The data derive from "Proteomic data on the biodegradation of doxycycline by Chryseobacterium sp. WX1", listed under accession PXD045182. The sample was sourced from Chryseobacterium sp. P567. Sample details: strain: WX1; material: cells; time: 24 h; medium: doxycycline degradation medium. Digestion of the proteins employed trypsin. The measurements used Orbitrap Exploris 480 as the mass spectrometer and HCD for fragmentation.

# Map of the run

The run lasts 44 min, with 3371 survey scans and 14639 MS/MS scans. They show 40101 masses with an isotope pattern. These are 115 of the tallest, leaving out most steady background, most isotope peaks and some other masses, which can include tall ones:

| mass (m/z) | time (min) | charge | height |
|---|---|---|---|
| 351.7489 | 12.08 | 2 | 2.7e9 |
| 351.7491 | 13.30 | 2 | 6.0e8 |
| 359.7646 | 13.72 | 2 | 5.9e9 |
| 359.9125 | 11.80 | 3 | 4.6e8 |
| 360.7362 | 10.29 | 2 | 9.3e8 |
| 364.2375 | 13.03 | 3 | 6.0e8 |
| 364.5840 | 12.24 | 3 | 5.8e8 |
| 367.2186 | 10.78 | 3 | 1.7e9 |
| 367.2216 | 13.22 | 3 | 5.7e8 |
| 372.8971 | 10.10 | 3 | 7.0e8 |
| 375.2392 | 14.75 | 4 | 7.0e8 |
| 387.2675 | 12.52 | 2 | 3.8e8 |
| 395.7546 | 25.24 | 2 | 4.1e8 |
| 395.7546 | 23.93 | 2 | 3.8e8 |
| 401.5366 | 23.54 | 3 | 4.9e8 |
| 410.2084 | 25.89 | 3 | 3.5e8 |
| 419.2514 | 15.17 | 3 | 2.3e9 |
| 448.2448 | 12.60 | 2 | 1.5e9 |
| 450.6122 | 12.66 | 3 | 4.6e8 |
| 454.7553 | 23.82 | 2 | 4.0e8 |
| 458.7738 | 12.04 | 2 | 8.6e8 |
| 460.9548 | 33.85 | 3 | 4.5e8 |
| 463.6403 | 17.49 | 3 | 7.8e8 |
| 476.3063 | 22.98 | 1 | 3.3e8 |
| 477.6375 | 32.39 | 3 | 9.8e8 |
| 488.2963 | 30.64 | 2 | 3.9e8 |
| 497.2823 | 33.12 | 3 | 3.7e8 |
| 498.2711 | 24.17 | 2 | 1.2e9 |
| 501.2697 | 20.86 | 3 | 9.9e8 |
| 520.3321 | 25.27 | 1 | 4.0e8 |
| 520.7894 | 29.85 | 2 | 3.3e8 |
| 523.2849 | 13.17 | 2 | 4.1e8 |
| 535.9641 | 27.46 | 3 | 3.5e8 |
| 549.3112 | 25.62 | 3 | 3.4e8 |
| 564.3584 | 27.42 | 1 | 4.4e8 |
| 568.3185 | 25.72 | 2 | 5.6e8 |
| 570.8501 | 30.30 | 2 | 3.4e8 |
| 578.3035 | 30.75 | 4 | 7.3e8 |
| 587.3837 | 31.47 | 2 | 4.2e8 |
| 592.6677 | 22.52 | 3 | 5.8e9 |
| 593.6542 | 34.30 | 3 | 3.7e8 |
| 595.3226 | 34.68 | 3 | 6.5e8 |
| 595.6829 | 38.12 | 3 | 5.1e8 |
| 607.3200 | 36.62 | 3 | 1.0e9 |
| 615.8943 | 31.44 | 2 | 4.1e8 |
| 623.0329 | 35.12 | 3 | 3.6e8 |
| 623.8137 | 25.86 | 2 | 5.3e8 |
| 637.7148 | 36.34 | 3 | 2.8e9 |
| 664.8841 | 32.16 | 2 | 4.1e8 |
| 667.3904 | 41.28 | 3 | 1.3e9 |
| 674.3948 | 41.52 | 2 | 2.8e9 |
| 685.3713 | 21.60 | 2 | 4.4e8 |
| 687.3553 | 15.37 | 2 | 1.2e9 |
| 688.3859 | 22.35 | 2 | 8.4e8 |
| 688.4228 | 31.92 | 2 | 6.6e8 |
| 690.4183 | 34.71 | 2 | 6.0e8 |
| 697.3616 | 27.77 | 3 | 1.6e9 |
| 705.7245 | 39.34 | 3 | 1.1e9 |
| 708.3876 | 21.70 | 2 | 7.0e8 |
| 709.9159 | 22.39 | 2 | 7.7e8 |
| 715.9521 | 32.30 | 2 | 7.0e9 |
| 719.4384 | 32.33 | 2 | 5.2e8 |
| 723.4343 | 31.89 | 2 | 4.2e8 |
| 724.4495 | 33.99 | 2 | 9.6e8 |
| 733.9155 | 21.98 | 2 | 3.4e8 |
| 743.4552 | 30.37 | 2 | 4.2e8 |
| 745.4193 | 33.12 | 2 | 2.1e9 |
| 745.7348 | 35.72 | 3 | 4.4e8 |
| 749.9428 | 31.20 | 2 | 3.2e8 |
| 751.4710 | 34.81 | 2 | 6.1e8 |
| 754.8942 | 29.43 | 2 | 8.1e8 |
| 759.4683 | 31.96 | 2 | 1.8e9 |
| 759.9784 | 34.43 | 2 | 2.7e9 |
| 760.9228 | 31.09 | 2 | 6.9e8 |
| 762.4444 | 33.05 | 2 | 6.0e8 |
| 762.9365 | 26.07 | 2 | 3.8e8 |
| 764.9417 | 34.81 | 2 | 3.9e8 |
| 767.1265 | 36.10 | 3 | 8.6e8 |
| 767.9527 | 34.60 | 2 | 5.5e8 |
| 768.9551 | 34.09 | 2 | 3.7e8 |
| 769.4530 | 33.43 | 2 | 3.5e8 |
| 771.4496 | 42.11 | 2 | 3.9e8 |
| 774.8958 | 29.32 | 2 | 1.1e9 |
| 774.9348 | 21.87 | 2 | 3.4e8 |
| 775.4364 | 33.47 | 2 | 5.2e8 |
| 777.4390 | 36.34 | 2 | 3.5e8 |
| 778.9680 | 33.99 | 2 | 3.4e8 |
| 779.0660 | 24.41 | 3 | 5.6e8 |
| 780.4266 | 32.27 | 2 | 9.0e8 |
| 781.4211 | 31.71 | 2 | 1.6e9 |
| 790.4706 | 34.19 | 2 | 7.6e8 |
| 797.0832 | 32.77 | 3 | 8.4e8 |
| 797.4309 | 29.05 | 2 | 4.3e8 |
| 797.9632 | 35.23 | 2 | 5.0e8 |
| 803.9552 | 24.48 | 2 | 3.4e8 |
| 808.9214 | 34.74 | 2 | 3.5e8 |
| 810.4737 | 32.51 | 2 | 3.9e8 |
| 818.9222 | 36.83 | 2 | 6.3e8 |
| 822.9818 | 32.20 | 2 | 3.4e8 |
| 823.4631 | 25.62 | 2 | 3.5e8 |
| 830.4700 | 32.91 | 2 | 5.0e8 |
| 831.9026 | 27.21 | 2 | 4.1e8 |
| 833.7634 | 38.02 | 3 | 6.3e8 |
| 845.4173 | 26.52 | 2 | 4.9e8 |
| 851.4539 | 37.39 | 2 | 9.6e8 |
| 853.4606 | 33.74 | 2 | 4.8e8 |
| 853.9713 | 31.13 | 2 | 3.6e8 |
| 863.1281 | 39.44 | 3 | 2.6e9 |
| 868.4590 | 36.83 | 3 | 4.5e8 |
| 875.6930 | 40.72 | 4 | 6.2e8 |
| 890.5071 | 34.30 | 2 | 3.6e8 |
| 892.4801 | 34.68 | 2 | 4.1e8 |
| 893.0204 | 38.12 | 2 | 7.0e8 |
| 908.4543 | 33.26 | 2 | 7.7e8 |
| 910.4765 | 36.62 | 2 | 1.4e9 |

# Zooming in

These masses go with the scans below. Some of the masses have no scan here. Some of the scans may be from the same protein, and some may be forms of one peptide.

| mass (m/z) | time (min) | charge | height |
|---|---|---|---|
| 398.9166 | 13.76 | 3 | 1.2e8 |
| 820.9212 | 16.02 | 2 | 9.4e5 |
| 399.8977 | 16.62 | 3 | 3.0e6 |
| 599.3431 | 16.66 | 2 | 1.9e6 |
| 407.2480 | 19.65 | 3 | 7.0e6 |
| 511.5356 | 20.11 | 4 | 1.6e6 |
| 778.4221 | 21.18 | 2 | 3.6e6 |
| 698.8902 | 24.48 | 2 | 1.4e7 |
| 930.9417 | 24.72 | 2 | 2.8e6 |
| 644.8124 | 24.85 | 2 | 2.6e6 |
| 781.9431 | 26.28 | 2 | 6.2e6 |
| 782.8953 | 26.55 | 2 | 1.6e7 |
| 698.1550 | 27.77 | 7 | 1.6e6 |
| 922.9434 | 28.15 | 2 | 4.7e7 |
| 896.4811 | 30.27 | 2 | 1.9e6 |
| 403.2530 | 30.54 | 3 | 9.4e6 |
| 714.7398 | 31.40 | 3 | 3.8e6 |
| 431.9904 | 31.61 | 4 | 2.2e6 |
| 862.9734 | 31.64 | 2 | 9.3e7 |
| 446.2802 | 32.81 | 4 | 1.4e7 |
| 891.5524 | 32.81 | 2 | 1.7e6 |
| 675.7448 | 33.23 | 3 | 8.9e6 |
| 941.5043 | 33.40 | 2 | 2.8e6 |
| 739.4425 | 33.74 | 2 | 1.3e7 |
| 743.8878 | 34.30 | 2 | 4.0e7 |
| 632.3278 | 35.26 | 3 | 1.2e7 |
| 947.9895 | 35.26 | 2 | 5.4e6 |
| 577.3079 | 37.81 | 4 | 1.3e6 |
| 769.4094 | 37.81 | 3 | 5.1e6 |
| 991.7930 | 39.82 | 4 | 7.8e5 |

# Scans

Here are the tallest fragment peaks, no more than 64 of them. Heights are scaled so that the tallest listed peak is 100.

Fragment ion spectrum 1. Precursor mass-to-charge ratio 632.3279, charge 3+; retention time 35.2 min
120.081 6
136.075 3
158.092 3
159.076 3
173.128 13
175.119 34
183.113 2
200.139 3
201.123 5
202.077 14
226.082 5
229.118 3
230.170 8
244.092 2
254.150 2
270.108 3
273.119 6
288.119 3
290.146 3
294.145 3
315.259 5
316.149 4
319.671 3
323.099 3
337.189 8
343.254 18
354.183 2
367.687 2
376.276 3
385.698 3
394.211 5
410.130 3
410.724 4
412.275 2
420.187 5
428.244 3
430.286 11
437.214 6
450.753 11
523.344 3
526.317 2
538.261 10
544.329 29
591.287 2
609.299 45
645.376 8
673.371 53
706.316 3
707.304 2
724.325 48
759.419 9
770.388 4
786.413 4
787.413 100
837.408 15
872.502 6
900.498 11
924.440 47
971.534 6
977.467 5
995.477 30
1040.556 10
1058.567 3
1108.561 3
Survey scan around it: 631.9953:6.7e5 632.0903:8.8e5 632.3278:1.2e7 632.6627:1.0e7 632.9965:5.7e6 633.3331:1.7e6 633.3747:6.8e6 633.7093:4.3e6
Leading candidate: (tmt)-ISNENLASIDATFDR
Match probability: 0.99
Protein: CBS domain-containing protein (EU348_18830, A0A411DS05, Chryseobacterium indologenes)
Assigned peaks: 175.119: y1, 290.146: y2, 437.214: y3, 538.261: y4, 609.299: y5, 724.325: y6, 837.408: y7, 924.440: y8, 995.477: y9, 1108.561: y10, 343.254: b1, 430.286: b2, 544.329: b3, 673.371: b4, 787.413: b5, 900.498: b6, 971.534: b7, 1058.567: b8, 158.092: y1-NH3, 273.119: y2-NH3, 420.187: y3-NH3, 591.287: y5-H2O, 706.316: y6-H2O, 707.304: y6-NH3, 977.467: y9-H2O, 412.275: b2-H2O, 526.317: b3-H2O, 770.388: b5-NH3, 1040.556: b8-H2O, 315.259: a1, 645.376: a4, 759.419: a5, 872.502: a6, 159.076: int. AS, 173.128: int. SI-CO, 183.113: int. SI-H2O, 201.123: int. SI, 226.082: int. NE-H2O, 229.118: int. ID, 244.092: int. NE, 270.108: int. DAT-H2O, 288.119: int. DAT, 316.149: int. SID, 120.081: immonium F, 230.170: tag ion

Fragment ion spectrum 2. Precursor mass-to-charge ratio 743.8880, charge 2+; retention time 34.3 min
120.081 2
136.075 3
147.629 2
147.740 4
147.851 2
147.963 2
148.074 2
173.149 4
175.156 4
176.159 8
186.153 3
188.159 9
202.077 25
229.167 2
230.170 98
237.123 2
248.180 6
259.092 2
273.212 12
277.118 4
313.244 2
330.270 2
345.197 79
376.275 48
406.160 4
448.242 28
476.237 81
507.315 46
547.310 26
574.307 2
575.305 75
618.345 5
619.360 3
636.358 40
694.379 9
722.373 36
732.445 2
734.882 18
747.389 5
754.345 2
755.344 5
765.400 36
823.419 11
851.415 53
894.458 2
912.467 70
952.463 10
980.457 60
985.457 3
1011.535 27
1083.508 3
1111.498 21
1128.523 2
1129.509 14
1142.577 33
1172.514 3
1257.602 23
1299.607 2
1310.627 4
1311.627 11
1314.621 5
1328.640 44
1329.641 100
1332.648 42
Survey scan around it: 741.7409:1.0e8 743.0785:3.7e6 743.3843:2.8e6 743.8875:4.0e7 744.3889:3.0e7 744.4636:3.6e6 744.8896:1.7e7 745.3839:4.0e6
Leading candidate: (tmt)-DMVFEEMK(tmt)
Match probability: 0.99
Protein: ATPase (EU348_20270, A0A411DST1, Chryseobacterium indologenes)
Assigned peaks: 376.275: y1, 507.315: y2, 636.358: y3, 765.400: y4, 912.467: y5, 1011.535: y6, 1142.577: y7, 345.197: b1, 476.237: b2, 575.305: b3, 722.373: b4, 851.415: b5, 980.457: b6, 1111.498: b7, 618.345: y3-H2O, 747.389: y4-H2O, 894.458: y5-H2O, 448.242: a2, 547.310: a3, 694.379: a4, 823.419: a5, 952.463: a6, 1083.508: a7, 734.882: prec-H2O^2, 259.092: int. EE, 277.118: int. FE, 406.160: int. FEE, 120.081: immonium F, 230.170: tag ion

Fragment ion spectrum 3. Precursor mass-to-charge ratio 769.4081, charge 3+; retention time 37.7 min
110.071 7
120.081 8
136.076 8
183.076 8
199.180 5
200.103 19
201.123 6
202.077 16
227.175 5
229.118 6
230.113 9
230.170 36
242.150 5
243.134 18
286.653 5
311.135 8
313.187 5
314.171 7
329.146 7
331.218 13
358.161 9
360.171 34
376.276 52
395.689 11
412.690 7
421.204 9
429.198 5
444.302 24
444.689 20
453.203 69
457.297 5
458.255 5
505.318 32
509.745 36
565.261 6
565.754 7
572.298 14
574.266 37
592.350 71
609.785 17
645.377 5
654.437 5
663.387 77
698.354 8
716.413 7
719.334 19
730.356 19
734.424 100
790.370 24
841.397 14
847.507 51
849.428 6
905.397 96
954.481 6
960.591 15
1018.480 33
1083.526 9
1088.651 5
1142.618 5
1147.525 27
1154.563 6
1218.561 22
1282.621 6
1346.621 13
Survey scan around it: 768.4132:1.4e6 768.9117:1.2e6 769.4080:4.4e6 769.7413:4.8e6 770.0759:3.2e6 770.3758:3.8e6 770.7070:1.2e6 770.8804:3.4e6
Leading candidate: (tmt)-NNNM(ox)ADLEAQLIAASEK(tmt)
Match probability: 0.99
Protein: a variant or close relative of 2-amino-3-ketobutyrate coenzyme A ligase (kbl, A0A0N1KTB3, Chryseobacterium indologenes)
Assigned peaks: 376.276: y1, 505.318: y2, 592.350: y3, 663.387: y4, 734.424: y5, 847.507: y6, 960.591: y7, 1088.651: y8, 458.255: b2, 572.298: b3, 719.334: b4, 790.370: b5, 905.397: b6, 1018.480: b7, 1147.525: b8, 1218.561: b9, 1346.621: b10, 645.377: y4-H2O, 716.413: y5-H2O, 841.397: b6-CH4SO, 954.481: b7-CH4SO, 1083.526: b8-CH4SO, 1154.563: b9-CH4SO, 1282.621: b10-CH4SO, 199.180: int. LI-CO, 200.103: int. AQ, 201.123: int. DL-CO, 227.175: int. LI, 229.118: int. DL, 230.113: int. AAS, 242.150: int. QL, 243.134: int. LE, 311.135: int. EAQ-H2O, 313.187: int. AQL, 314.171: int. LEA, 329.146: int. EAQ, 358.161: int. DLE, 429.198: int. ADLE, 230.170: tag ion

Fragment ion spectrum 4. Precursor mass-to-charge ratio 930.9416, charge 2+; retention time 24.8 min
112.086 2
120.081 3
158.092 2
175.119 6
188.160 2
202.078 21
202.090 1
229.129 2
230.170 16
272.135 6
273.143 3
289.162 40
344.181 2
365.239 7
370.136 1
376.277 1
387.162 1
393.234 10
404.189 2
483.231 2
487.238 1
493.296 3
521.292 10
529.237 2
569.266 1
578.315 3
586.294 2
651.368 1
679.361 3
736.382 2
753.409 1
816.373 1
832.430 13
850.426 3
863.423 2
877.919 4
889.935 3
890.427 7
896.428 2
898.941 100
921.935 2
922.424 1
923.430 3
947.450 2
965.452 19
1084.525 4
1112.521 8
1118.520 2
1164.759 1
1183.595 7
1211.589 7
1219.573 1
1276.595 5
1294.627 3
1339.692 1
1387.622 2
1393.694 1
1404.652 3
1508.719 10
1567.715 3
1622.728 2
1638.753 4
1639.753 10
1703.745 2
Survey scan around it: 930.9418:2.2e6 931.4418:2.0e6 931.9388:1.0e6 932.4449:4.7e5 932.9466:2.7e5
Leading candidate: (tmt)-YQGTGNDFVM(ox)VDNR
Match probability: 0.99
Protein: Diaminopimelate epimerase (dapF, A0A411DM98, Chryseobacterium indologenes)
Assigned peaks: 175.119: y1, 289.162: y2, 404.189: y3, 896.428: y7, 393.234: b1, 521.292: b2, 578.315: b3, 679.361: b4, 736.382: b5, 850.426: b6, 965.452: b7, 1112.521: b8, 1211.589: b9, 158.092: y1-NH3, 272.135: y2-NH3, 387.162: y3-NH3, 586.294: y5-CH4SO, 832.430: y7-CH4SO, 1118.520: y10-CH4SO, 1219.573: y11-CH4SO, 1276.595: y12-CH4SO, 1404.652: y13-CH4SO, 947.450: b7-H2O, 1294.627: b10-CH4SO, 1393.694: b11-CH4SO, 1508.719: b12-CH4SO, 365.239: a1, 493.296: a2, 651.368: a4, 1084.525: a8, 1183.595: a9, 898.941: prec-CH4SO^2, 921.935: prec-H2O^2, 922.424: prec-NH3^2, 112.086: immonium R-NH3, 120.081: immonium F, 230.170: tag ion

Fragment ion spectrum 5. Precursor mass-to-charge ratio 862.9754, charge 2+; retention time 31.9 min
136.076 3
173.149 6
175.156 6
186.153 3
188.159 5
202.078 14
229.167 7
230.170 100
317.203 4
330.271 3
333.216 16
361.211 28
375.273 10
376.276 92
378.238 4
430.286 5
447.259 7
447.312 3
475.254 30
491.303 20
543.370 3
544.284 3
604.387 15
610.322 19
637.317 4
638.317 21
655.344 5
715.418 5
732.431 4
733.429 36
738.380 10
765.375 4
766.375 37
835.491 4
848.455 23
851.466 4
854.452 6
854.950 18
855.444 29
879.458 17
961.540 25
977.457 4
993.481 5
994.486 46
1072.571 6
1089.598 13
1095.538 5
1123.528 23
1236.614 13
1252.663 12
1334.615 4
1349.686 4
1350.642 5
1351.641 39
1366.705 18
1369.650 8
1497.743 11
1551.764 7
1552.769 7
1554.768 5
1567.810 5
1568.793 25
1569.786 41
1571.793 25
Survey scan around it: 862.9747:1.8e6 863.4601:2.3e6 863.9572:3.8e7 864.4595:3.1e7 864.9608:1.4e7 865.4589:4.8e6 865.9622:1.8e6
Leading candidate: (tmt)-SLLC(cam)GENFQAK(tmt)
Match probability: 0.55
Could also be: none of these 0.45
Protein: Crp/Fnr family transcriptional regulator (AOB46_09565, A0A0N0IWI5, Chryseobacterium indologenes), if the peptide is right
Assigned peaks: 376.276: y1, 447.312: y2, 317.203: b1, 430.286: b2, 543.370: b3, 230.170: tag ion
Another precursor seems to contribute: (tmt)-MNYQLDEIDK(tmt), 2+, precursor 863.96. Ions: 475.254: b2, 491.303: y2, 604.387: y3, 638.317: b3, 733.429: y4, 766.375: b4, 848.455: y5, 879.458: b5, 961.540: y6, 994.486: b6, 1089.598: y7, 1123.528: b7, 1236.614: b8, 1252.663: y8, 1351.641: b9, 1366.705: y9

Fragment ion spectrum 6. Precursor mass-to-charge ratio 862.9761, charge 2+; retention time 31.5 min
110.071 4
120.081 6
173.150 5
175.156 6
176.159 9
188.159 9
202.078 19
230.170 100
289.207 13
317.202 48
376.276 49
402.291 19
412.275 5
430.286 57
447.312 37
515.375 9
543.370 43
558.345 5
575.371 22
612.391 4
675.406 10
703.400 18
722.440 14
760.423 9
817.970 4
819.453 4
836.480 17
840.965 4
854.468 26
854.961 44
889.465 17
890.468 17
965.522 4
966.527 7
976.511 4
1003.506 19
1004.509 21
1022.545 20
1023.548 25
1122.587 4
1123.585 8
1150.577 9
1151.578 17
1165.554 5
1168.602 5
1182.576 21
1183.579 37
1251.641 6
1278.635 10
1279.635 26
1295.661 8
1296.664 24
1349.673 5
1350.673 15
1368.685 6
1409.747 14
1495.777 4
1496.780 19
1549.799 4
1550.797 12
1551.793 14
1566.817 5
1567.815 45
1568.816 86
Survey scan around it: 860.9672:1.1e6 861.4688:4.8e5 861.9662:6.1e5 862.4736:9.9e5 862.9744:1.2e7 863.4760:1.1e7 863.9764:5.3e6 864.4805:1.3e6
Leading candidate: (tmt)-SLLC(cam)GENFQAK(tmt)
Match probability: 0.99
Protein: Crp/Fnr family transcriptional regulator (AOB46_09565, A0A0N0IWI5, Chryseobacterium indologenes)
Assigned peaks: 376.276: y1, 447.312: y2, 575.371: y3, 722.440: y4, 836.480: y5, 965.522: y6, 1022.545: y7, 1182.576: y8, 1295.661: y9, 317.202: b1, 430.286: b2, 543.370: b3, 703.400: b4, 760.423: b5, 889.465: b6, 1003.506: b7, 1150.577: b8, 1278.635: b9, 1349.673: b10, 558.345: y3-NH3, 819.453: y5-NH3, 1165.554: y8-NH3, 412.275: b2-H2O, 289.207: a1, 402.291: a2, 515.375: a3, 675.406: a4, 1122.587: a8, 854.468: prec-NH3^2, 120.081: immonium F, 230.170: tag ion, 890.468: b6 M+1, 1004.509: b7 M+1, 1023.548: y7 M+1

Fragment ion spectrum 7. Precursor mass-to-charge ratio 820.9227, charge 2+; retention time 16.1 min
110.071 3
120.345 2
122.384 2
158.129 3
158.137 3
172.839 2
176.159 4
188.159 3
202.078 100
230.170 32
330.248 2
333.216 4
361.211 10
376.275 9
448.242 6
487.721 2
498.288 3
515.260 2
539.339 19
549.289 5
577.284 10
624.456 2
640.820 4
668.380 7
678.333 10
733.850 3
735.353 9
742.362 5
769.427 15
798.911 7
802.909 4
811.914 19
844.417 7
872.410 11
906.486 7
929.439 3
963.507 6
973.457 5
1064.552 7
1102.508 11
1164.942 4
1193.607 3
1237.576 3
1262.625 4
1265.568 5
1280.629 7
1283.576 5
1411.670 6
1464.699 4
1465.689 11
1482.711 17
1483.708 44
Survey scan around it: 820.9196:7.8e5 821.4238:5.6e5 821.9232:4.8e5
Leading candidate: (tmt)-MSETGHTEYK(tmt)
Match probability: 0.99
Protein: Nucleotidyltransferase family protein (AOB46_09800, A0A0N0ZVP6, Chryseobacterium indologenes)
Assigned peaks: 376.275: y1, 539.339: y2, 668.380: y3, 769.427: y4, 906.486: y5, 963.507: y6, 1064.552: y7, 1193.607: y8, 1280.629: y9, 640.820: y9^2, 361.211: b1, 448.242: b2, 577.284: b3, 678.333: b4, 735.353: b5, 872.410: b6, 973.457: b7, 1102.508: b8, 1265.568: b9, 1262.625: y9-H2O, 333.216: a1, 549.289: a3, 844.417: a6, 1237.576: a9, 811.914: prec-H2O^2, 110.071: immonium H, 230.170: tag ion

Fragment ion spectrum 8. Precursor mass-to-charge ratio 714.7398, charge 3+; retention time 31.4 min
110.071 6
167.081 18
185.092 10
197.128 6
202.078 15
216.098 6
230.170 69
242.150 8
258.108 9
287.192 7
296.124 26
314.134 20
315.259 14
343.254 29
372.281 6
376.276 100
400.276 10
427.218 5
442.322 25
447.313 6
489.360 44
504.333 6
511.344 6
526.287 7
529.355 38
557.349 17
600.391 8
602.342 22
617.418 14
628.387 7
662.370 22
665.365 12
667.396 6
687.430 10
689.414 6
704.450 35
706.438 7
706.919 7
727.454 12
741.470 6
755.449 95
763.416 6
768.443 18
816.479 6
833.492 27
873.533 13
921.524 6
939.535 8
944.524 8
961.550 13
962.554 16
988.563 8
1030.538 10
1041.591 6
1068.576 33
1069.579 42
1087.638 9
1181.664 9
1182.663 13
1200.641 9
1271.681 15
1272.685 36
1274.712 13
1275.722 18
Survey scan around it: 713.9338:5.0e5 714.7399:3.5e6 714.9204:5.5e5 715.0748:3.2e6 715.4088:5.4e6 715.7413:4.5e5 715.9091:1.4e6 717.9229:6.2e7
Leading candidate: (tmt)-IVSPEPSEIQQ(deam)SQIK(tmt)
Match probability: 0.99
Protein: Iron-sulfur cluster carrier protein (EU348_04785, A0A411DJG5, Chryseobacterium indologenes)
Assigned peaks: 376.276: y1, 489.360: y2, 617.418: y3, 704.450: y4, 833.492: y5, 961.550: y6, 602.342: y8^2, 343.254: b1, 442.322: b2, 529.355: b3, 755.449: b5, 939.535: b7, 1068.576: b8, 1181.664: b9, 600.391: y3-NH3, 687.430: y4-NH3, 944.524: y6-NH3, 511.344: b3-H2O, 921.524: b7-H2O, 315.259: a1, 727.454: a5, 167.081: int. SP-H2O, 185.092: int. SP, 216.098: int. SQ, 242.150: int. IQ, 258.108: int. QQ(deam), 296.124: int. SPE-H2O, 314.134: int. SPE, 427.218: int. PSEI, 230.170: tag ion, 962.554: y6 M+1, 1069.579: b8 M+1

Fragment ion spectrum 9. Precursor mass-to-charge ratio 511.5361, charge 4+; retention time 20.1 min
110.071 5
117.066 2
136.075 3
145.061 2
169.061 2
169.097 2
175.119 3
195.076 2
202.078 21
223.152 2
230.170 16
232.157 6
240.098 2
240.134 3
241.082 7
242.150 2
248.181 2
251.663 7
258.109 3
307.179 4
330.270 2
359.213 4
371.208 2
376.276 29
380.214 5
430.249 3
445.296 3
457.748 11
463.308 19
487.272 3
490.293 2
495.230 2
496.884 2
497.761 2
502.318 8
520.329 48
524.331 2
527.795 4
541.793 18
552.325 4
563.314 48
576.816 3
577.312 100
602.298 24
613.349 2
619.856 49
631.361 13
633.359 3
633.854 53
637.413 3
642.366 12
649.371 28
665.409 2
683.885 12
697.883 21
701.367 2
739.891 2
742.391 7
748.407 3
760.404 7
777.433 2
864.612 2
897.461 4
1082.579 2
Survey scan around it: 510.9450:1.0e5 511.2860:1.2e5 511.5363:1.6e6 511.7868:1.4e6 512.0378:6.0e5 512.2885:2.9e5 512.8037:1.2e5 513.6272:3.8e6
Leading candidate: (tmt)-EAGDVGRPAALQEGSK(tmt)
Match probability: 0.99
Protein: Iron-sulfur cluster carrier protein (EU348_04785, A0A411DJG5, Chryseobacterium indologenes)
Assigned peaks: 376.276: y1, 463.308: y2, 232.157: y2^2, 520.329: y3, 649.371: y4, 777.433: y5, 359.213: b1, 430.249: b2, 487.272: b3, 602.298: b4, 701.367: b5, 457.748: b7^2, 1082.579: b9, 541.793: b9^2, 577.312: b10^2, 633.854: b11^2, 697.883: b12^2, 445.296: y2-H2O, 223.152: y2-H2O^2, 502.318: y3-H2O, 251.663: y3-H2O^2, 631.361: y4-H2O, 760.404: y5-NH3, 380.214: y5-H2O^2, 897.461: b7-NH3, 497.761: b8-NH3^2, 117.066: int. GS-CO, 145.061: int. GS, 169.097: int. PA, 240.098: int. QE-H2O, 240.134: int. PAA, 242.150: int. LQ, 258.109: int. QE, 230.170: tag ion

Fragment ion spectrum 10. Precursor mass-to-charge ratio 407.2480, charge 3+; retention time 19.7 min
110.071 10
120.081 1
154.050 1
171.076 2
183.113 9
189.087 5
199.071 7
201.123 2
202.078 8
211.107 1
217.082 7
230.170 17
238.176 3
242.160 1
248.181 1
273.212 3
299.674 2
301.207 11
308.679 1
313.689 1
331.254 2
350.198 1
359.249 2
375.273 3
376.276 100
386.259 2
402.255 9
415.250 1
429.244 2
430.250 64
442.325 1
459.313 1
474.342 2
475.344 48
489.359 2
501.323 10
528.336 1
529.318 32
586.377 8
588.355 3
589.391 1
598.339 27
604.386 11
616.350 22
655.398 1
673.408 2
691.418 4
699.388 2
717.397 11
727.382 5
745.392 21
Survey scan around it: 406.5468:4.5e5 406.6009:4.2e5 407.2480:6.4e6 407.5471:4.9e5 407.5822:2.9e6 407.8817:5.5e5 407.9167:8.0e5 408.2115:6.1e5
Leading candidate: (tmt)-AEVSEVK(tmt)
Match probability: 0.90
Protein: Biotin carboxyl carrier protein of acetyl-CoA carboxylase (AOB46_19310, A0A0N0ZSQ7, Chryseobacterium indologenes)
Assigned peaks: 376.276: y1, 475.344: y2, 238.176: y2^2, 604.386: y3, 691.418: y4, 301.207: b1, 430.250: b2, 529.318: b3, 616.350: b4, 745.392: b5, 359.249: y1-NH3, 586.377: y3-H2O, 673.408: y4-H2O, 598.339: b4-H2O, 727.382: b5-H2O, 273.212: a1, 402.255: a2, 501.323: a3, 588.355: a4, 717.397: a5, 189.087: int. SE-CO, 199.071: int. SE-H2O, 217.082: int. SE, 230.170: tag ion

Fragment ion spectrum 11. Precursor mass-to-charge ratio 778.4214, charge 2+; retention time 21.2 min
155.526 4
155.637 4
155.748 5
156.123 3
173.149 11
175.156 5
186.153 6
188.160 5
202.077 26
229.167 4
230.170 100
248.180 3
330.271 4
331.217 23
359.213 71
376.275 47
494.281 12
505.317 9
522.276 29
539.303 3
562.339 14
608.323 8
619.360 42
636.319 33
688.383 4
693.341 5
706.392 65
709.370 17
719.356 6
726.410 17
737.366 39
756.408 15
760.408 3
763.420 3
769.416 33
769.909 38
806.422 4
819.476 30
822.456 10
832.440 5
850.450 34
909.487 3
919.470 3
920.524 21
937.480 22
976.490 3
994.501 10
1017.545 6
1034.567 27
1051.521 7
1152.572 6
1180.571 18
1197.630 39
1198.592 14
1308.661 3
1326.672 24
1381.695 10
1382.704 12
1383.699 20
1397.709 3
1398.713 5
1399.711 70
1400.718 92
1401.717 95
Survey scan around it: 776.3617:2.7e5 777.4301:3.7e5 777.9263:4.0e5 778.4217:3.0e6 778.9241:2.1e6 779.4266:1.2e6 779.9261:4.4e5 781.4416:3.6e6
Leading candidate: (tmt)-EYNTLSGGEK(tmt)
Match probability: 0.99
Protein: Heme ABC transporter ATP-binding protein (EG352_22345, A0A1Z3VXY7, Chryseobacterium indologenes)
Assigned peaks: 376.275: y1, 505.317: y2, 562.339: y3, 619.360: y4, 706.392: y5, 819.476: y6, 920.524: y7, 1034.567: y8, 1197.630: y9, 359.213: b1, 522.276: b2, 636.319: b3, 737.366: b4, 850.450: b5, 937.480: b6, 994.501: b7, 1051.521: b8, 1180.571: b9, 688.383: y5-H2O, 1017.545: y8-NH3, 719.356: b4-H2O, 832.440: b5-H2O, 919.470: b6-H2O, 976.490: b7-H2O, 331.217: a1, 494.281: a2, 608.323: a3, 709.370: a4, 822.456: a5, 909.487: a6, 1152.572: a9, 769.416: prec-H2O^2, 769.909: prec-NH3^2, 230.170: tag ion

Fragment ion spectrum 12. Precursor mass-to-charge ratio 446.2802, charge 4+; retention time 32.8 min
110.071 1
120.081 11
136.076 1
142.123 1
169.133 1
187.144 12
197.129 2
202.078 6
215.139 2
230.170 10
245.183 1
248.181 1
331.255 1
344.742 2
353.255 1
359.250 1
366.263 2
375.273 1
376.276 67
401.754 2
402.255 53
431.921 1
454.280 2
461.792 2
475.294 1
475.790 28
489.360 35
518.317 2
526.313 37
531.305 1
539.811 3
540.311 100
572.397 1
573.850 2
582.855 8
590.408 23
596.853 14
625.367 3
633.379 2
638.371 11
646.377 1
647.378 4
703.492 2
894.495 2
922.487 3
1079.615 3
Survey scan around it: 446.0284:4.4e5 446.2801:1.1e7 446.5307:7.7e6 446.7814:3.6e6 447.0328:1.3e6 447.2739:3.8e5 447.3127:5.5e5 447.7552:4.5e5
Leading candidate: (tmt)-TK(tmt)DFEITIK(tmt)
Match probability: 0.99
Protein: Biotin carboxyl carrier protein of acetyl-CoA carboxylase (AOB46_19310, A0A0N0ZSQ7, Chryseobacterium indologenes)
Assigned peaks: 376.276: y1, 489.360: y2, 245.183: y2^2, 590.408: y3, 703.492: y4, 344.742: b2^2, 402.255: b3^2, 475.790: b4^2, 1079.615: b5, 540.311: b5^2, 596.853: b6^2, 647.378: b7^2, 359.250: y1-NH3, 572.397: y3-H2O, 531.305: b5-H2O^2, 638.371: b7-H2O^2, 187.144: int. IT-CO, 197.129: int. IT-H2O, 215.139: int. IT, 120.081: immonium F, 230.170: tag ion

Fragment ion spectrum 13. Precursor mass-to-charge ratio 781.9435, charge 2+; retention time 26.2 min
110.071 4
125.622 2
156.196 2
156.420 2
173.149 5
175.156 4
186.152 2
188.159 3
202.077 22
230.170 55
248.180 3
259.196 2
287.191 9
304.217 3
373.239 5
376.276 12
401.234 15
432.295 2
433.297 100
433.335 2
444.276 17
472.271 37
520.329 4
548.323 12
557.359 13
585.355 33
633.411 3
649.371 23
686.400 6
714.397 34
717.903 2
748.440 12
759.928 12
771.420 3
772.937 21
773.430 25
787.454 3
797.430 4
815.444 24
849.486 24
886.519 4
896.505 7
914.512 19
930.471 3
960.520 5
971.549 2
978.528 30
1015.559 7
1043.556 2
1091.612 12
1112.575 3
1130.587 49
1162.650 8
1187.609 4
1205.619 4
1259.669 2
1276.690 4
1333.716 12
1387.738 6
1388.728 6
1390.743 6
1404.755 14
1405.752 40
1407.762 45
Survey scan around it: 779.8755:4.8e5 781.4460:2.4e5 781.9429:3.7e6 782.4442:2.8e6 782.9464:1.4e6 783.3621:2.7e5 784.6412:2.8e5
Leading candidate: (tmt)-NQIESEISGK(tmt)
Match probability: 0.99
Protein: Biotin carboxyl carrier protein of acetyl-CoA carboxylase (AOB46_19310, A0A0N0ZSQ7, Chryseobacterium indologenes)
Assigned peaks: 376.276: y1, 433.297: y2, 520.329: y3, 633.411: y4, 849.486: y6, 978.528: y7, 1091.612: y8, 472.271: b2, 585.355: b3, 714.397: b4, 930.471: b6, 1043.556: b7, 1130.587: b8, 1187.609: b9, 960.520: y7-H2O, 1112.575: b8-H2O, 444.276: a2, 557.359: a3, 686.400: a4, 1015.559: a7, 772.937: prec-H2O^2, 773.430: prec-NH3^2, 230.170: tag ion

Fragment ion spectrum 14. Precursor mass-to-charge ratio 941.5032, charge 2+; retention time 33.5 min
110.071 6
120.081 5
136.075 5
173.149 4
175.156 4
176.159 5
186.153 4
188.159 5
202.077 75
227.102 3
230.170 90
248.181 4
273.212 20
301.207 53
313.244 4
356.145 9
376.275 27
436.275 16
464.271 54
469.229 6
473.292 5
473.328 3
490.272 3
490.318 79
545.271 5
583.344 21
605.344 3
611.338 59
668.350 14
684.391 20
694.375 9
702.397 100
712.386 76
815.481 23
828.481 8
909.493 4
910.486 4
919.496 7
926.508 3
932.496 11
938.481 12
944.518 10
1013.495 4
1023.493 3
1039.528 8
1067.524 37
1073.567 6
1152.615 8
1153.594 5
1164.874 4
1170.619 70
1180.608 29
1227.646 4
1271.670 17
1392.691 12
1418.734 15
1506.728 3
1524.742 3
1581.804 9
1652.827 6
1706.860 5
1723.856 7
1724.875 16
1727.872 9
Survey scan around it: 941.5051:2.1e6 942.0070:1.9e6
Leading candidate: (tmt)-AYFTPEELPDNK(tmt)
Match probability: 0.99
Protein: Iron-sulfur cluster carrier protein (EU348_04785, A0A411DJG5, Chryseobacterium indologenes)
Assigned peaks: 376.275: y1, 490.318: y2, 605.344: y3, 702.397: y4, 815.481: y5, 944.518: y6, 1073.567: y7, 1170.619: y8, 1271.670: y9, 1418.734: y10, 1581.804: y11, 301.207: b1, 464.271: b2, 611.338: b3, 712.386: b4, 938.481: b6, 1067.524: b7, 1180.608: b8, 1392.691: b10, 1506.728: b11, 473.292: y2-NH3, 684.391: y4-H2O, 926.508: y6-H2O, 1152.615: y8-H2O, 1153.594: y8-NH3, 694.375: b4-H2O, 273.212: a1, 436.275: a2, 583.344: a3, 910.486: a6, 1039.528: a7, 932.496: prec-H2O^2, 227.102: int. PE, 356.145: int. PEE, 469.229: int. PEEL, 120.081: immonium F, 136.075: immonium Y, 230.170: tag ion

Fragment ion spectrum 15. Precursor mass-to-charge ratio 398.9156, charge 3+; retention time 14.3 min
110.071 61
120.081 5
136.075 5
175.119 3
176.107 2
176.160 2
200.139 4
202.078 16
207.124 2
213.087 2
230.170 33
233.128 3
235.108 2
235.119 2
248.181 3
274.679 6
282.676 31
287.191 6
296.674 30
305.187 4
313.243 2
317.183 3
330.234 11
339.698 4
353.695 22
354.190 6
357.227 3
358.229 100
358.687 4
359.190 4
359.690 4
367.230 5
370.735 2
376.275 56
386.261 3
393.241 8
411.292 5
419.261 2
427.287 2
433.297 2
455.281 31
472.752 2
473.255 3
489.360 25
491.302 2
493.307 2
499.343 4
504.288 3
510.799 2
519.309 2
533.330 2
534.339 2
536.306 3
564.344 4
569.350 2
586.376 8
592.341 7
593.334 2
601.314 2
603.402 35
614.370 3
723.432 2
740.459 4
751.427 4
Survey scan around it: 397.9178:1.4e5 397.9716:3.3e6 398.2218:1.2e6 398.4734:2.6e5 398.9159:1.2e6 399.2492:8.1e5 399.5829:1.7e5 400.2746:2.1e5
Leading candidate: (tmt)-GAPHNIK(tmt)
Match probability: 0.99
Protein: Nucleotidyltransferase family protein (AOB46_09800, A0A0N0ZVP6, Chryseobacterium indologenes)
Assigned peaks: 376.275: y1, 489.360: y2, 603.402: y3, 740.459: y4, 370.735: y4^2, 419.261: y5^2, 287.191: b1, 358.229: b2, 455.281: b3, 592.341: b4, 296.674: b4^2, 353.695: b5^2, 586.376: y3-NH3, 723.432: y4-NH3, 330.234: a2, 427.287: a3, 564.344: a4, 393.241: prec-NH3^3, 207.124: int. PH-CO, 235.119: int. PH, 110.071: immonium H, 230.170: tag ion

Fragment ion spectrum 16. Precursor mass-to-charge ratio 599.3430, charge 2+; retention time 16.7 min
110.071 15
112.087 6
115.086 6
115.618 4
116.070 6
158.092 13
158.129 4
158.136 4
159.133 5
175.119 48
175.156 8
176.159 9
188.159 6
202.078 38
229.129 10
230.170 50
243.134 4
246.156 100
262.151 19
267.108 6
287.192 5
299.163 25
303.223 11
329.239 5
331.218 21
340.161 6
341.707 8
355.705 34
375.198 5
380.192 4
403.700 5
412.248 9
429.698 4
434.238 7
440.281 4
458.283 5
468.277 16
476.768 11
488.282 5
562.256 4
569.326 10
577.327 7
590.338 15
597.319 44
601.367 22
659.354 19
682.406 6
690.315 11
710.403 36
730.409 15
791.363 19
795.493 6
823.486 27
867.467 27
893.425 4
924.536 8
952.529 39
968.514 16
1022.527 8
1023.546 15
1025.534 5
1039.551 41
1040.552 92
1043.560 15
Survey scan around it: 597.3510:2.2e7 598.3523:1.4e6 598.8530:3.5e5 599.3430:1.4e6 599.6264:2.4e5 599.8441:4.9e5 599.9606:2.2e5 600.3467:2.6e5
Leading candidate: (tmt)-THELLEAR
Match probability: 0.99
Protein: PIG-L family deacetylase (EU348_02755, A0A411DIF5, Chryseobacterium indologenes)
Assigned peaks: 175.119: y1, 246.156: y2, 375.198: y3, 488.282: y4, 601.367: y5, 730.409: y6, 867.467: y7, 434.238: y7^2, 331.218: b1, 468.277: b2, 597.319: b3, 710.403: b4, 355.705: b4^2, 823.486: b5, 412.248: b5^2, 952.529: b6, 476.768: b6^2, 158.092: y1-NH3, 229.129: y2-NH3, 303.223: a1, 440.281: a2, 569.326: a3, 682.406: a4, 795.493: a5, 924.536: a6, 590.338: prec-H2O^2, 243.134: int. EL, 267.108: int. HE, 380.192: int. HEL, 110.071: immonium H, 112.087: immonium R-NH3, 230.170: tag ion

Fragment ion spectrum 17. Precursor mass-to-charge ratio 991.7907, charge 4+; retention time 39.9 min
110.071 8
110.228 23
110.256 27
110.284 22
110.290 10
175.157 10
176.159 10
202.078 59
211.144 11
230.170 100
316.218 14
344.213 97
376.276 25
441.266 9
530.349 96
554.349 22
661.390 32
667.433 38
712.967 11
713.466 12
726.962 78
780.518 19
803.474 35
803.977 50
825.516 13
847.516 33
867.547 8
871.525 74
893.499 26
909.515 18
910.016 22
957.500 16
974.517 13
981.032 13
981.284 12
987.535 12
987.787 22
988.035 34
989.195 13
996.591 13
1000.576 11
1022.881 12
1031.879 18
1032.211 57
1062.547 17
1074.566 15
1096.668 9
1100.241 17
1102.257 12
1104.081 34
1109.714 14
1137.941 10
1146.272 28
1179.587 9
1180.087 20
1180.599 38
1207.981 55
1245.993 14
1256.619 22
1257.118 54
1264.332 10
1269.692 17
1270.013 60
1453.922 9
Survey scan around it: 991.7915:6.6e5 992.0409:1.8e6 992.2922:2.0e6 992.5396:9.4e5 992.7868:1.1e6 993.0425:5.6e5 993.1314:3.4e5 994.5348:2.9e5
Leading candidate: (tmt)-NPLIISEVK(tmt)PGC(triox)GC(cam)TAPDFTK(tmt)EPIMPGK(tmt)
Match probability: 0.85
Could also be: none of these 0.15
Protein: DUF1573 domain-containing protein (EU348_01980, A0A411DHZ0, Chryseobacterium indologenes)
Assigned peaks: 376.276: y1, 530.349: y3, 661.390: y4, 871.525: y6, 1000.576: y7, 803.474: y10^2, 909.515: y12^2, 1104.081: y16^2, 1179.587: y17^2, 1256.619: y19^2, 344.213: b1, 441.266: b2, 554.349: b3, 667.433: b4, 780.518: b5, 867.547: b6, 996.591: b7, 726.962: b9^2, 1031.879: b22^3, 316.218: a1, 987.535: prec-NH3^4, 211.144: int. PL, 230.170: tag ion, 803.977: y10^2 M+1, 910.016: y12^2 M+1, 987.787: prec-NH3^4 M+1, 988.035: prec-NH3^4 M+2, 1032.211: b22^3 M+1, 1180.087: y17^2 M+1, 1257.118: y19^2 M+1

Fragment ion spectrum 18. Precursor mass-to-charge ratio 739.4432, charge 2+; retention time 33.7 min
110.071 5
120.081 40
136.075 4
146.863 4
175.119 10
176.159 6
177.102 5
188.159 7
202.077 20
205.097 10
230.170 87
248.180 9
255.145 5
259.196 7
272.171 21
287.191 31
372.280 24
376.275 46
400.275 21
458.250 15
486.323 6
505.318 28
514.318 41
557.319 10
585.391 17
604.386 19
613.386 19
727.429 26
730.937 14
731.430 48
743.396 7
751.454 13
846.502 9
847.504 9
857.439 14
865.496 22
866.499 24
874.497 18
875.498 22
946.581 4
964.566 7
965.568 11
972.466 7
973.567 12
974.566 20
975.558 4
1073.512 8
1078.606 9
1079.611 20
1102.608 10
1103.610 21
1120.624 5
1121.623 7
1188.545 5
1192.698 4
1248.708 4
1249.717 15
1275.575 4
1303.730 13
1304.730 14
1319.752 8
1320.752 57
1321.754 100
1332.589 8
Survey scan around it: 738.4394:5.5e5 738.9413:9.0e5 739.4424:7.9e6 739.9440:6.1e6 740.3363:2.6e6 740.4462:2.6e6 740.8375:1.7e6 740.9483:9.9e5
Leading candidate: (tmt)-GINVNFVEK(tmt)
Match probability: 0.99
Protein: Diaminopimelate epimerase (dapF, A0A411DM98, Chryseobacterium indologenes)
Assigned peaks: 376.275: y1, 505.318: y2, 604.386: y3, 751.454: y4, 865.496: y5, 964.566: y6, 1078.606: y7, 287.191: b1, 400.275: b2, 514.318: b3, 613.386: b4, 727.429: b5, 874.497: b6, 973.567: b7, 1102.608: b8, 259.196: a1, 372.280: a2, 486.323: a3, 585.391: a4, 846.502: a6, 120.081: immonium F, 230.170: tag ion, 866.499: y5 M+1

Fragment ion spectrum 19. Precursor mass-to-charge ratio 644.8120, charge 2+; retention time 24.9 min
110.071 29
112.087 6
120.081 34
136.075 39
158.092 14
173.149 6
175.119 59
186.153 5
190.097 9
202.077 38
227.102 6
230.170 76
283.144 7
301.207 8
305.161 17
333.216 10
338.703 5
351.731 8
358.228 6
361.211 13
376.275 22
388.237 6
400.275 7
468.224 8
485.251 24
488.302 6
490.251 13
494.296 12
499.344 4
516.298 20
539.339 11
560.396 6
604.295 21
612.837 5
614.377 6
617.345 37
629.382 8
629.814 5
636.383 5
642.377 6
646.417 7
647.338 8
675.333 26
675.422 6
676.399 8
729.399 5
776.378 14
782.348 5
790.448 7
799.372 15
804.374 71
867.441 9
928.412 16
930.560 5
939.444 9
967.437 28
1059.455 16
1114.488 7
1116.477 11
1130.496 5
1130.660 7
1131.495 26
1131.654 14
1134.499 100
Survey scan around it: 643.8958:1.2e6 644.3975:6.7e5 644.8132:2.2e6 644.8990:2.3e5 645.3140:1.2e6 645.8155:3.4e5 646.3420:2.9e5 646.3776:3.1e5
Leading candidate: (tmt)-MENAEYFR
Match probability: 0.99
Protein: 2-amino-3-ketobutyrate coenzyme A ligase (kbl, A0A0N1KTB3, Chryseobacterium indologenes)
Assigned peaks: 175.119: y1, 485.251: y3, 799.372: y6, 928.412: y7, 361.211: b1, 490.251: b2, 604.295: b3, 675.333: b4, 804.374: b5, 967.437: b6, 158.092: y1-NH3, 305.161: y2-NH3, 468.224: y3-NH3, 782.348: y6-NH3, 333.216: a1, 647.338: a4, 776.378: a5, 939.444: a6, 112.087: immonium R-NH3, 120.081: immonium F, 136.075: immonium Y, 230.170: tag ion

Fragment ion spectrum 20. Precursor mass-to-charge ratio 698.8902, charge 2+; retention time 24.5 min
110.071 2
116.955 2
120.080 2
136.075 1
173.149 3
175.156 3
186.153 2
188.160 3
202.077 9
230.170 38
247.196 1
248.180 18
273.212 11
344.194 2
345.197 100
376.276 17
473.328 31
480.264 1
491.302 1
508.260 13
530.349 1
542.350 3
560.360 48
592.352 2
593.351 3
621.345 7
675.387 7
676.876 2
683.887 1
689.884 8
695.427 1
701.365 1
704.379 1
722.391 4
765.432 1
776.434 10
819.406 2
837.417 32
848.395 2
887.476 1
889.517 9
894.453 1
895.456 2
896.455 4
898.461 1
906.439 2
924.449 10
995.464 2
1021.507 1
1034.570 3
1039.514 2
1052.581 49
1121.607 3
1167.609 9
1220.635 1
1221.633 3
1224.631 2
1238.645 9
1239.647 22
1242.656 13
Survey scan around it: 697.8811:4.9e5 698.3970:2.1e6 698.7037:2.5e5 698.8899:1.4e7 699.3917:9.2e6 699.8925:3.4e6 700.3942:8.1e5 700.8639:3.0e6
Leading candidate: (tmt)-N(deam)YLTDSPK(tmt)
Match probability: 0.99
Protein: Bulb-type lectin domain-containing protein (EU348_09975, A0A411DMD8, Chryseobacterium indologenes)
Assigned peaks: 376.276: y1, 473.328: y2, 560.360: y3, 675.387: y4, 776.434: y5, 889.517: y6, 1052.581: y7, 345.197: b1, 508.260: b2, 621.345: b3, 722.391: b4, 837.417: b5, 924.449: b6, 1021.507: b7, 542.350: y3-H2O, 1034.570: y7-H2O, 704.379: b4-H2O, 819.406: b5-H2O, 906.439: b6-H2O, 480.264: a2, 593.351: a3, 896.455: a6, 689.884: prec-H2O^2, 136.075: immonium Y, 230.170: tag ion

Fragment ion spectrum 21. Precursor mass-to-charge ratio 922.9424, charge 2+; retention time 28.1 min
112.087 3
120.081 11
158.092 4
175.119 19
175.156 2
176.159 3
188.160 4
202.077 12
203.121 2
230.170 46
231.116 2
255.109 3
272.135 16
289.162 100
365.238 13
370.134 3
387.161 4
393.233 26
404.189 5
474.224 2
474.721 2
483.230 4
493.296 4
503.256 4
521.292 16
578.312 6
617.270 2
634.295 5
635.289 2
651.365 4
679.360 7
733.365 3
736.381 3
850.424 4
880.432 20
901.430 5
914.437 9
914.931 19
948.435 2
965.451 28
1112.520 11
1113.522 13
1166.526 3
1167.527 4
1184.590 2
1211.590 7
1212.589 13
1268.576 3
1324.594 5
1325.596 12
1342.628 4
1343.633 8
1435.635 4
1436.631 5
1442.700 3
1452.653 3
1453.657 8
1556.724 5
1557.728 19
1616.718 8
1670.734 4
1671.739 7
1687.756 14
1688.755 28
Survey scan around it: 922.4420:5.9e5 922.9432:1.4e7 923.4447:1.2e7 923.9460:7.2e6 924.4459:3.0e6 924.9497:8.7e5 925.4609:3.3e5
Relative to scan 4, this peptide measures about 16.00 Da lighter. Shared peaks include scan 4's b5, b6, b7, b8, b9, y1, y2 and y3. Moved by the same mass: that scan's y7 to 880.432.
Leading candidate: (tmt)-YQGTGNDFVMVDNR
Match probability: 0.99
Protein: Diaminopimelate epimerase (dapF, A0A411DM98, Chryseobacterium indologenes)
Assigned peaks: 175.119: y1, 289.162: y2, 404.189: y3, 503.256: y4, 634.295: y5, 733.365: y6, 880.432: y7, 1166.526: y10, 1324.594: y12, 1452.653: y13, 393.233: b1, 521.292: b2, 578.312: b3, 679.360: b4, 736.381: b5, 850.424: b6, 965.451: b7, 1112.520: b8, 1211.590: b9, 1342.628: b10, 1556.724: b12, 158.092: y1-NH3, 272.135: y2-NH3, 387.161: y3-NH3, 617.270: y5-NH3, 1435.635: y13-NH3, 1325.596: b10-NH3, 365.238: a1, 493.296: a2, 651.365: a4, 914.437: prec-NH3^2, 203.121: int. VM-CO, 231.116: int. VM, 112.087: immonium R-NH3, 120.081: immonium F, 230.170: tag ion, 914.931: prec-NH3^2 M+1, 1113.522: b8 M+1, 1167.527: y10 M+1, 1436.631: y13-NH3 M+1

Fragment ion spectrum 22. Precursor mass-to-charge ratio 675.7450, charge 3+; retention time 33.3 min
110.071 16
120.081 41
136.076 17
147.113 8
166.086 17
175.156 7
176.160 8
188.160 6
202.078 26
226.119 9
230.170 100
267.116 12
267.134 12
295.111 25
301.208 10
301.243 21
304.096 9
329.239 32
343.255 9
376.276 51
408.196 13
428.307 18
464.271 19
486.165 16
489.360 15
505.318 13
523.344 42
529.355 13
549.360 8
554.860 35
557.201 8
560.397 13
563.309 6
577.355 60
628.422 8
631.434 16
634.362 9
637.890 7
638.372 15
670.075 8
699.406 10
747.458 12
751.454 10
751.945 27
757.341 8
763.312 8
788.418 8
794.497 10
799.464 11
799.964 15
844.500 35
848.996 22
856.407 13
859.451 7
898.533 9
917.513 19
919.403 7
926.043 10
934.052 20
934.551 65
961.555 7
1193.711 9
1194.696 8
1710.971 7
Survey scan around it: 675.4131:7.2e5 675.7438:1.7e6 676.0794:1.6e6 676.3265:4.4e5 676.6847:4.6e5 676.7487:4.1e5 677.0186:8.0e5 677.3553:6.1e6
Leading candidate: (tmt)-VVTVSSDK(tmt)IDFK(tmt)
Match probability: 0.99
Protein: Acyl-CoA thioesterase (EU348_03790, A0A411DIX3, Chryseobacterium indologenes)
Assigned peaks: 376.276: y1, 523.344: y2, 638.372: y3, 751.454: y4, 554.860: y5^2, 699.406: y8^2, 799.464: y10^2, 848.996: y11^2, 329.239: b1, 428.307: b2, 529.355: b3, 628.422: b4, 917.513: b7, 637.890: b8^2, 751.945: b10^2, 301.243: a1, 670.075: prec-NH3^3, 120.081: immonium F, 230.170: tag ion, 799.964: y10^2 M+1

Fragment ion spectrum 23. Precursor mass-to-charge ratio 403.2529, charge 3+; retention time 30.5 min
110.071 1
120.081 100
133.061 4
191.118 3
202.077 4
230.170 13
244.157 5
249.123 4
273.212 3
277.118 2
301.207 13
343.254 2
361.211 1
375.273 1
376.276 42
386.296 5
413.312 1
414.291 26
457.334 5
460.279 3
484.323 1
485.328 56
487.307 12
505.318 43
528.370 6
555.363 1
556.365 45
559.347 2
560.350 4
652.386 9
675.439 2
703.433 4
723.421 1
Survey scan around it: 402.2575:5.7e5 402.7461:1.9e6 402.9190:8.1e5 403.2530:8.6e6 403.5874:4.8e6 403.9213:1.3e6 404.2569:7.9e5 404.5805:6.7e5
Leading candidate: (tmt)-AIAAFEK(tmt)
Match probability: 0.95
Protein: 2-amino-3-ketobutyrate coenzyme A ligase (kbl, A0A0N1KTB3, Chryseobacterium indologenes)
Assigned peaks: 376.276: y1, 505.318: y2, 652.386: y3, 723.421: y4, 301.207: b1, 414.291: b2, 485.328: b3, 556.365: b4, 703.433: b5, 487.307: y2-H2O, 244.157: y2-H2O^2, 273.212: a1, 386.296: a2, 457.334: a3, 528.370: a4, 675.439: a5, 249.123: int. FE-CO, 277.118: int. FE, 120.081: immonium F, 230.170: tag ion

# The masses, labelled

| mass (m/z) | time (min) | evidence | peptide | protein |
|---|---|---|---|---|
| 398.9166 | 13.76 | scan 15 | (tmt)-GAPHNIK(tmt) | Nucleotidyltransferase family protein (A0A0N0ZVP6) |
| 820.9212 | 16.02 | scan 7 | (tmt)-MSETGHTEYK(tmt) | Nucleotidyltransferase family protein (A0A0N0ZVP6) |
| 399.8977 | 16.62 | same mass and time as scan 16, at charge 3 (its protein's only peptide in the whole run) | (tmt)-THELLEAR | PIG-L family deacetylase (A0A411DIF5) (rests on one peptide) |
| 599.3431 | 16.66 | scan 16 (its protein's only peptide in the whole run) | (tmt)-THELLEAR | PIG-L family deacetylase (A0A411DIF5) (rests on one peptide) |
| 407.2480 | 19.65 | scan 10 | (tmt)-AEVSEVK(tmt) | Biotin carboxyl carrier protein of acetyl-CoA carboxylase (A0A0N0ZSQ7) |
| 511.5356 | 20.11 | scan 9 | (tmt)-EAGDVGRPAALQEGSK(tmt) | Iron-sulfur cluster carrier protein (A0A411DJG5) |
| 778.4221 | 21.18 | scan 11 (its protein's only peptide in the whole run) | (tmt)-EYNTLSGGEK(tmt) | Heme ABC transporter ATP-binding protein (A0A1Z3VXY7) (rests on one peptide) |
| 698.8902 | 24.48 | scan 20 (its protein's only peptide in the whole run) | (tmt)-N(deam)YLTDSPK(tmt) | Bulb-type lectin domain-containing protein (A0A411DMD8) (rests on one peptide) |
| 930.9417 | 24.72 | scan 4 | (tmt)-YQGTGNDFVM(ox)VDNR | dapF |
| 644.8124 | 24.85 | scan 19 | (tmt)-MENAEYFR | kbl |
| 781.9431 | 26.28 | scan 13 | (tmt)-NQIESEISGK(tmt) | Biotin carboxyl carrier protein of acetyl-CoA carboxylase (A0A0N0ZSQ7) |
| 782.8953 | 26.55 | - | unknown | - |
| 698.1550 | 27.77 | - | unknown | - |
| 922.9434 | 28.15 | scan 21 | (tmt)-YQGTGNDFVMVDNR | dapF |
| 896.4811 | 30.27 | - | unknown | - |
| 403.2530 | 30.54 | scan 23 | (tmt)-AIAAFEK(tmt) | kbl |
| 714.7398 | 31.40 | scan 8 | (tmt)-IVSPEPSEIQQ(deam)SQIK(tmt) | Iron-sulfur cluster carrier protein (A0A411DJG5) |
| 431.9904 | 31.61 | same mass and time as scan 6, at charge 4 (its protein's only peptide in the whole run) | (tmt)-SLLC(cam)GENFQAK(tmt) | Crp/Fnr family transcriptional regulator (A0A0N0IWI5) (rests on one peptide) |
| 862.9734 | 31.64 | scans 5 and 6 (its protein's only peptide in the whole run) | (tmt)-SLLC(cam)GENFQAK(tmt) | Crp/Fnr family transcriptional regulator (A0A0N0IWI5) (rests on one peptide) |
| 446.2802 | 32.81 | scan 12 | (tmt)-TK(tmt)DFEITIK(tmt) | Biotin carboxyl carrier protein of acetyl-CoA carboxylase (A0A0N0ZSQ7) |
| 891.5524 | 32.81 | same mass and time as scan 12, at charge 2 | (tmt)-TK(tmt)DFEITIK(tmt) | Biotin carboxyl carrier protein of acetyl-CoA carboxylase (A0A0N0ZSQ7) |
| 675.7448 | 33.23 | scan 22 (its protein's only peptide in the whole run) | (tmt)-VVTVSSDK(tmt)IDFK(tmt) | Acyl-CoA thioesterase (A0A411DIX3) (rests on one peptide) |
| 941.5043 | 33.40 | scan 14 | (tmt)-AYFTPEELPDNK(tmt) | Iron-sulfur cluster carrier protein (A0A411DJG5) |
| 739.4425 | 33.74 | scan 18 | (tmt)-GINVNFVEK(tmt) | dapF |
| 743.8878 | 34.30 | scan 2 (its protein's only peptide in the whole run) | (tmt)-DMVFEEMK(tmt) | ATPase (A0A411DST1) (rests on one peptide) |
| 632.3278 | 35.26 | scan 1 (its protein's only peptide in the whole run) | (tmt)-ISNENLASIDATFDR | CBS domain-containing protein (A0A411DS05) (rests on one peptide) |
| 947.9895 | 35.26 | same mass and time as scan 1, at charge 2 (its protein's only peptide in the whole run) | (tmt)-ISNENLASIDATFDR | CBS domain-containing protein (A0A411DS05) (rests on one peptide) |
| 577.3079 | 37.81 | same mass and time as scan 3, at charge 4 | (tmt)-NNNM(ox)ADLEAQLIAASEK(tmt) | a variant or close relative of kbl |
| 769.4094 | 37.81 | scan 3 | (tmt)-NNNM(ox)ADLEAQLIAASEK(tmt) | a variant or close relative of kbl |
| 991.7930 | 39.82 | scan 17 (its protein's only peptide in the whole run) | (tmt)-NPLIISEVK(tmt)PGC(triox)GC(cam)TAPDFTK(tmt)EPIMPGK(tmt) | DUF1573 domain-containing protein (A0A411DHZ0) (rests on one peptide) |

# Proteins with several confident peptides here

- Scans 3, 19 and 23: 3 peptides of 2-amino-3-ketobutyrate coenzyme A ligase (kbl, A0A0N1KTB3, Chryseobacterium indologenes) or of its close relatives.
- Scans 4, 18 and 21: 2 peptides of Diaminopimelate epimerase (dapF, A0A411DM98, Chryseobacterium indologenes). These scans cover residues 6-19 and 165-173 of its 255 residues.
- Scans 7 and 15: 2 peptides of Nucleotidyltransferase family protein (AOB46_09800, A0A0N0ZVP6, Chryseobacterium indologenes). These scans cover residues 2-8 and 44-53 of its 181 residues.
- Scans 8, 9 and 14: 3 peptides of Iron-sulfur cluster carrier protein (EU348_04785, A0A411DJG5, Chryseobacterium indologenes). These scans cover residues 69-83, 268-279 and 311-326 of its 368 residues.
- Scans 10, 12 and 13: 3 peptides of Biotin carboxyl carrier protein of acetyl-CoA carboxylase (AOB46_19310, A0A0N0ZSQ7, Chryseobacterium indologenes). These scans cover residues 16-22, 25-33 and 128-137 of its 161 residues.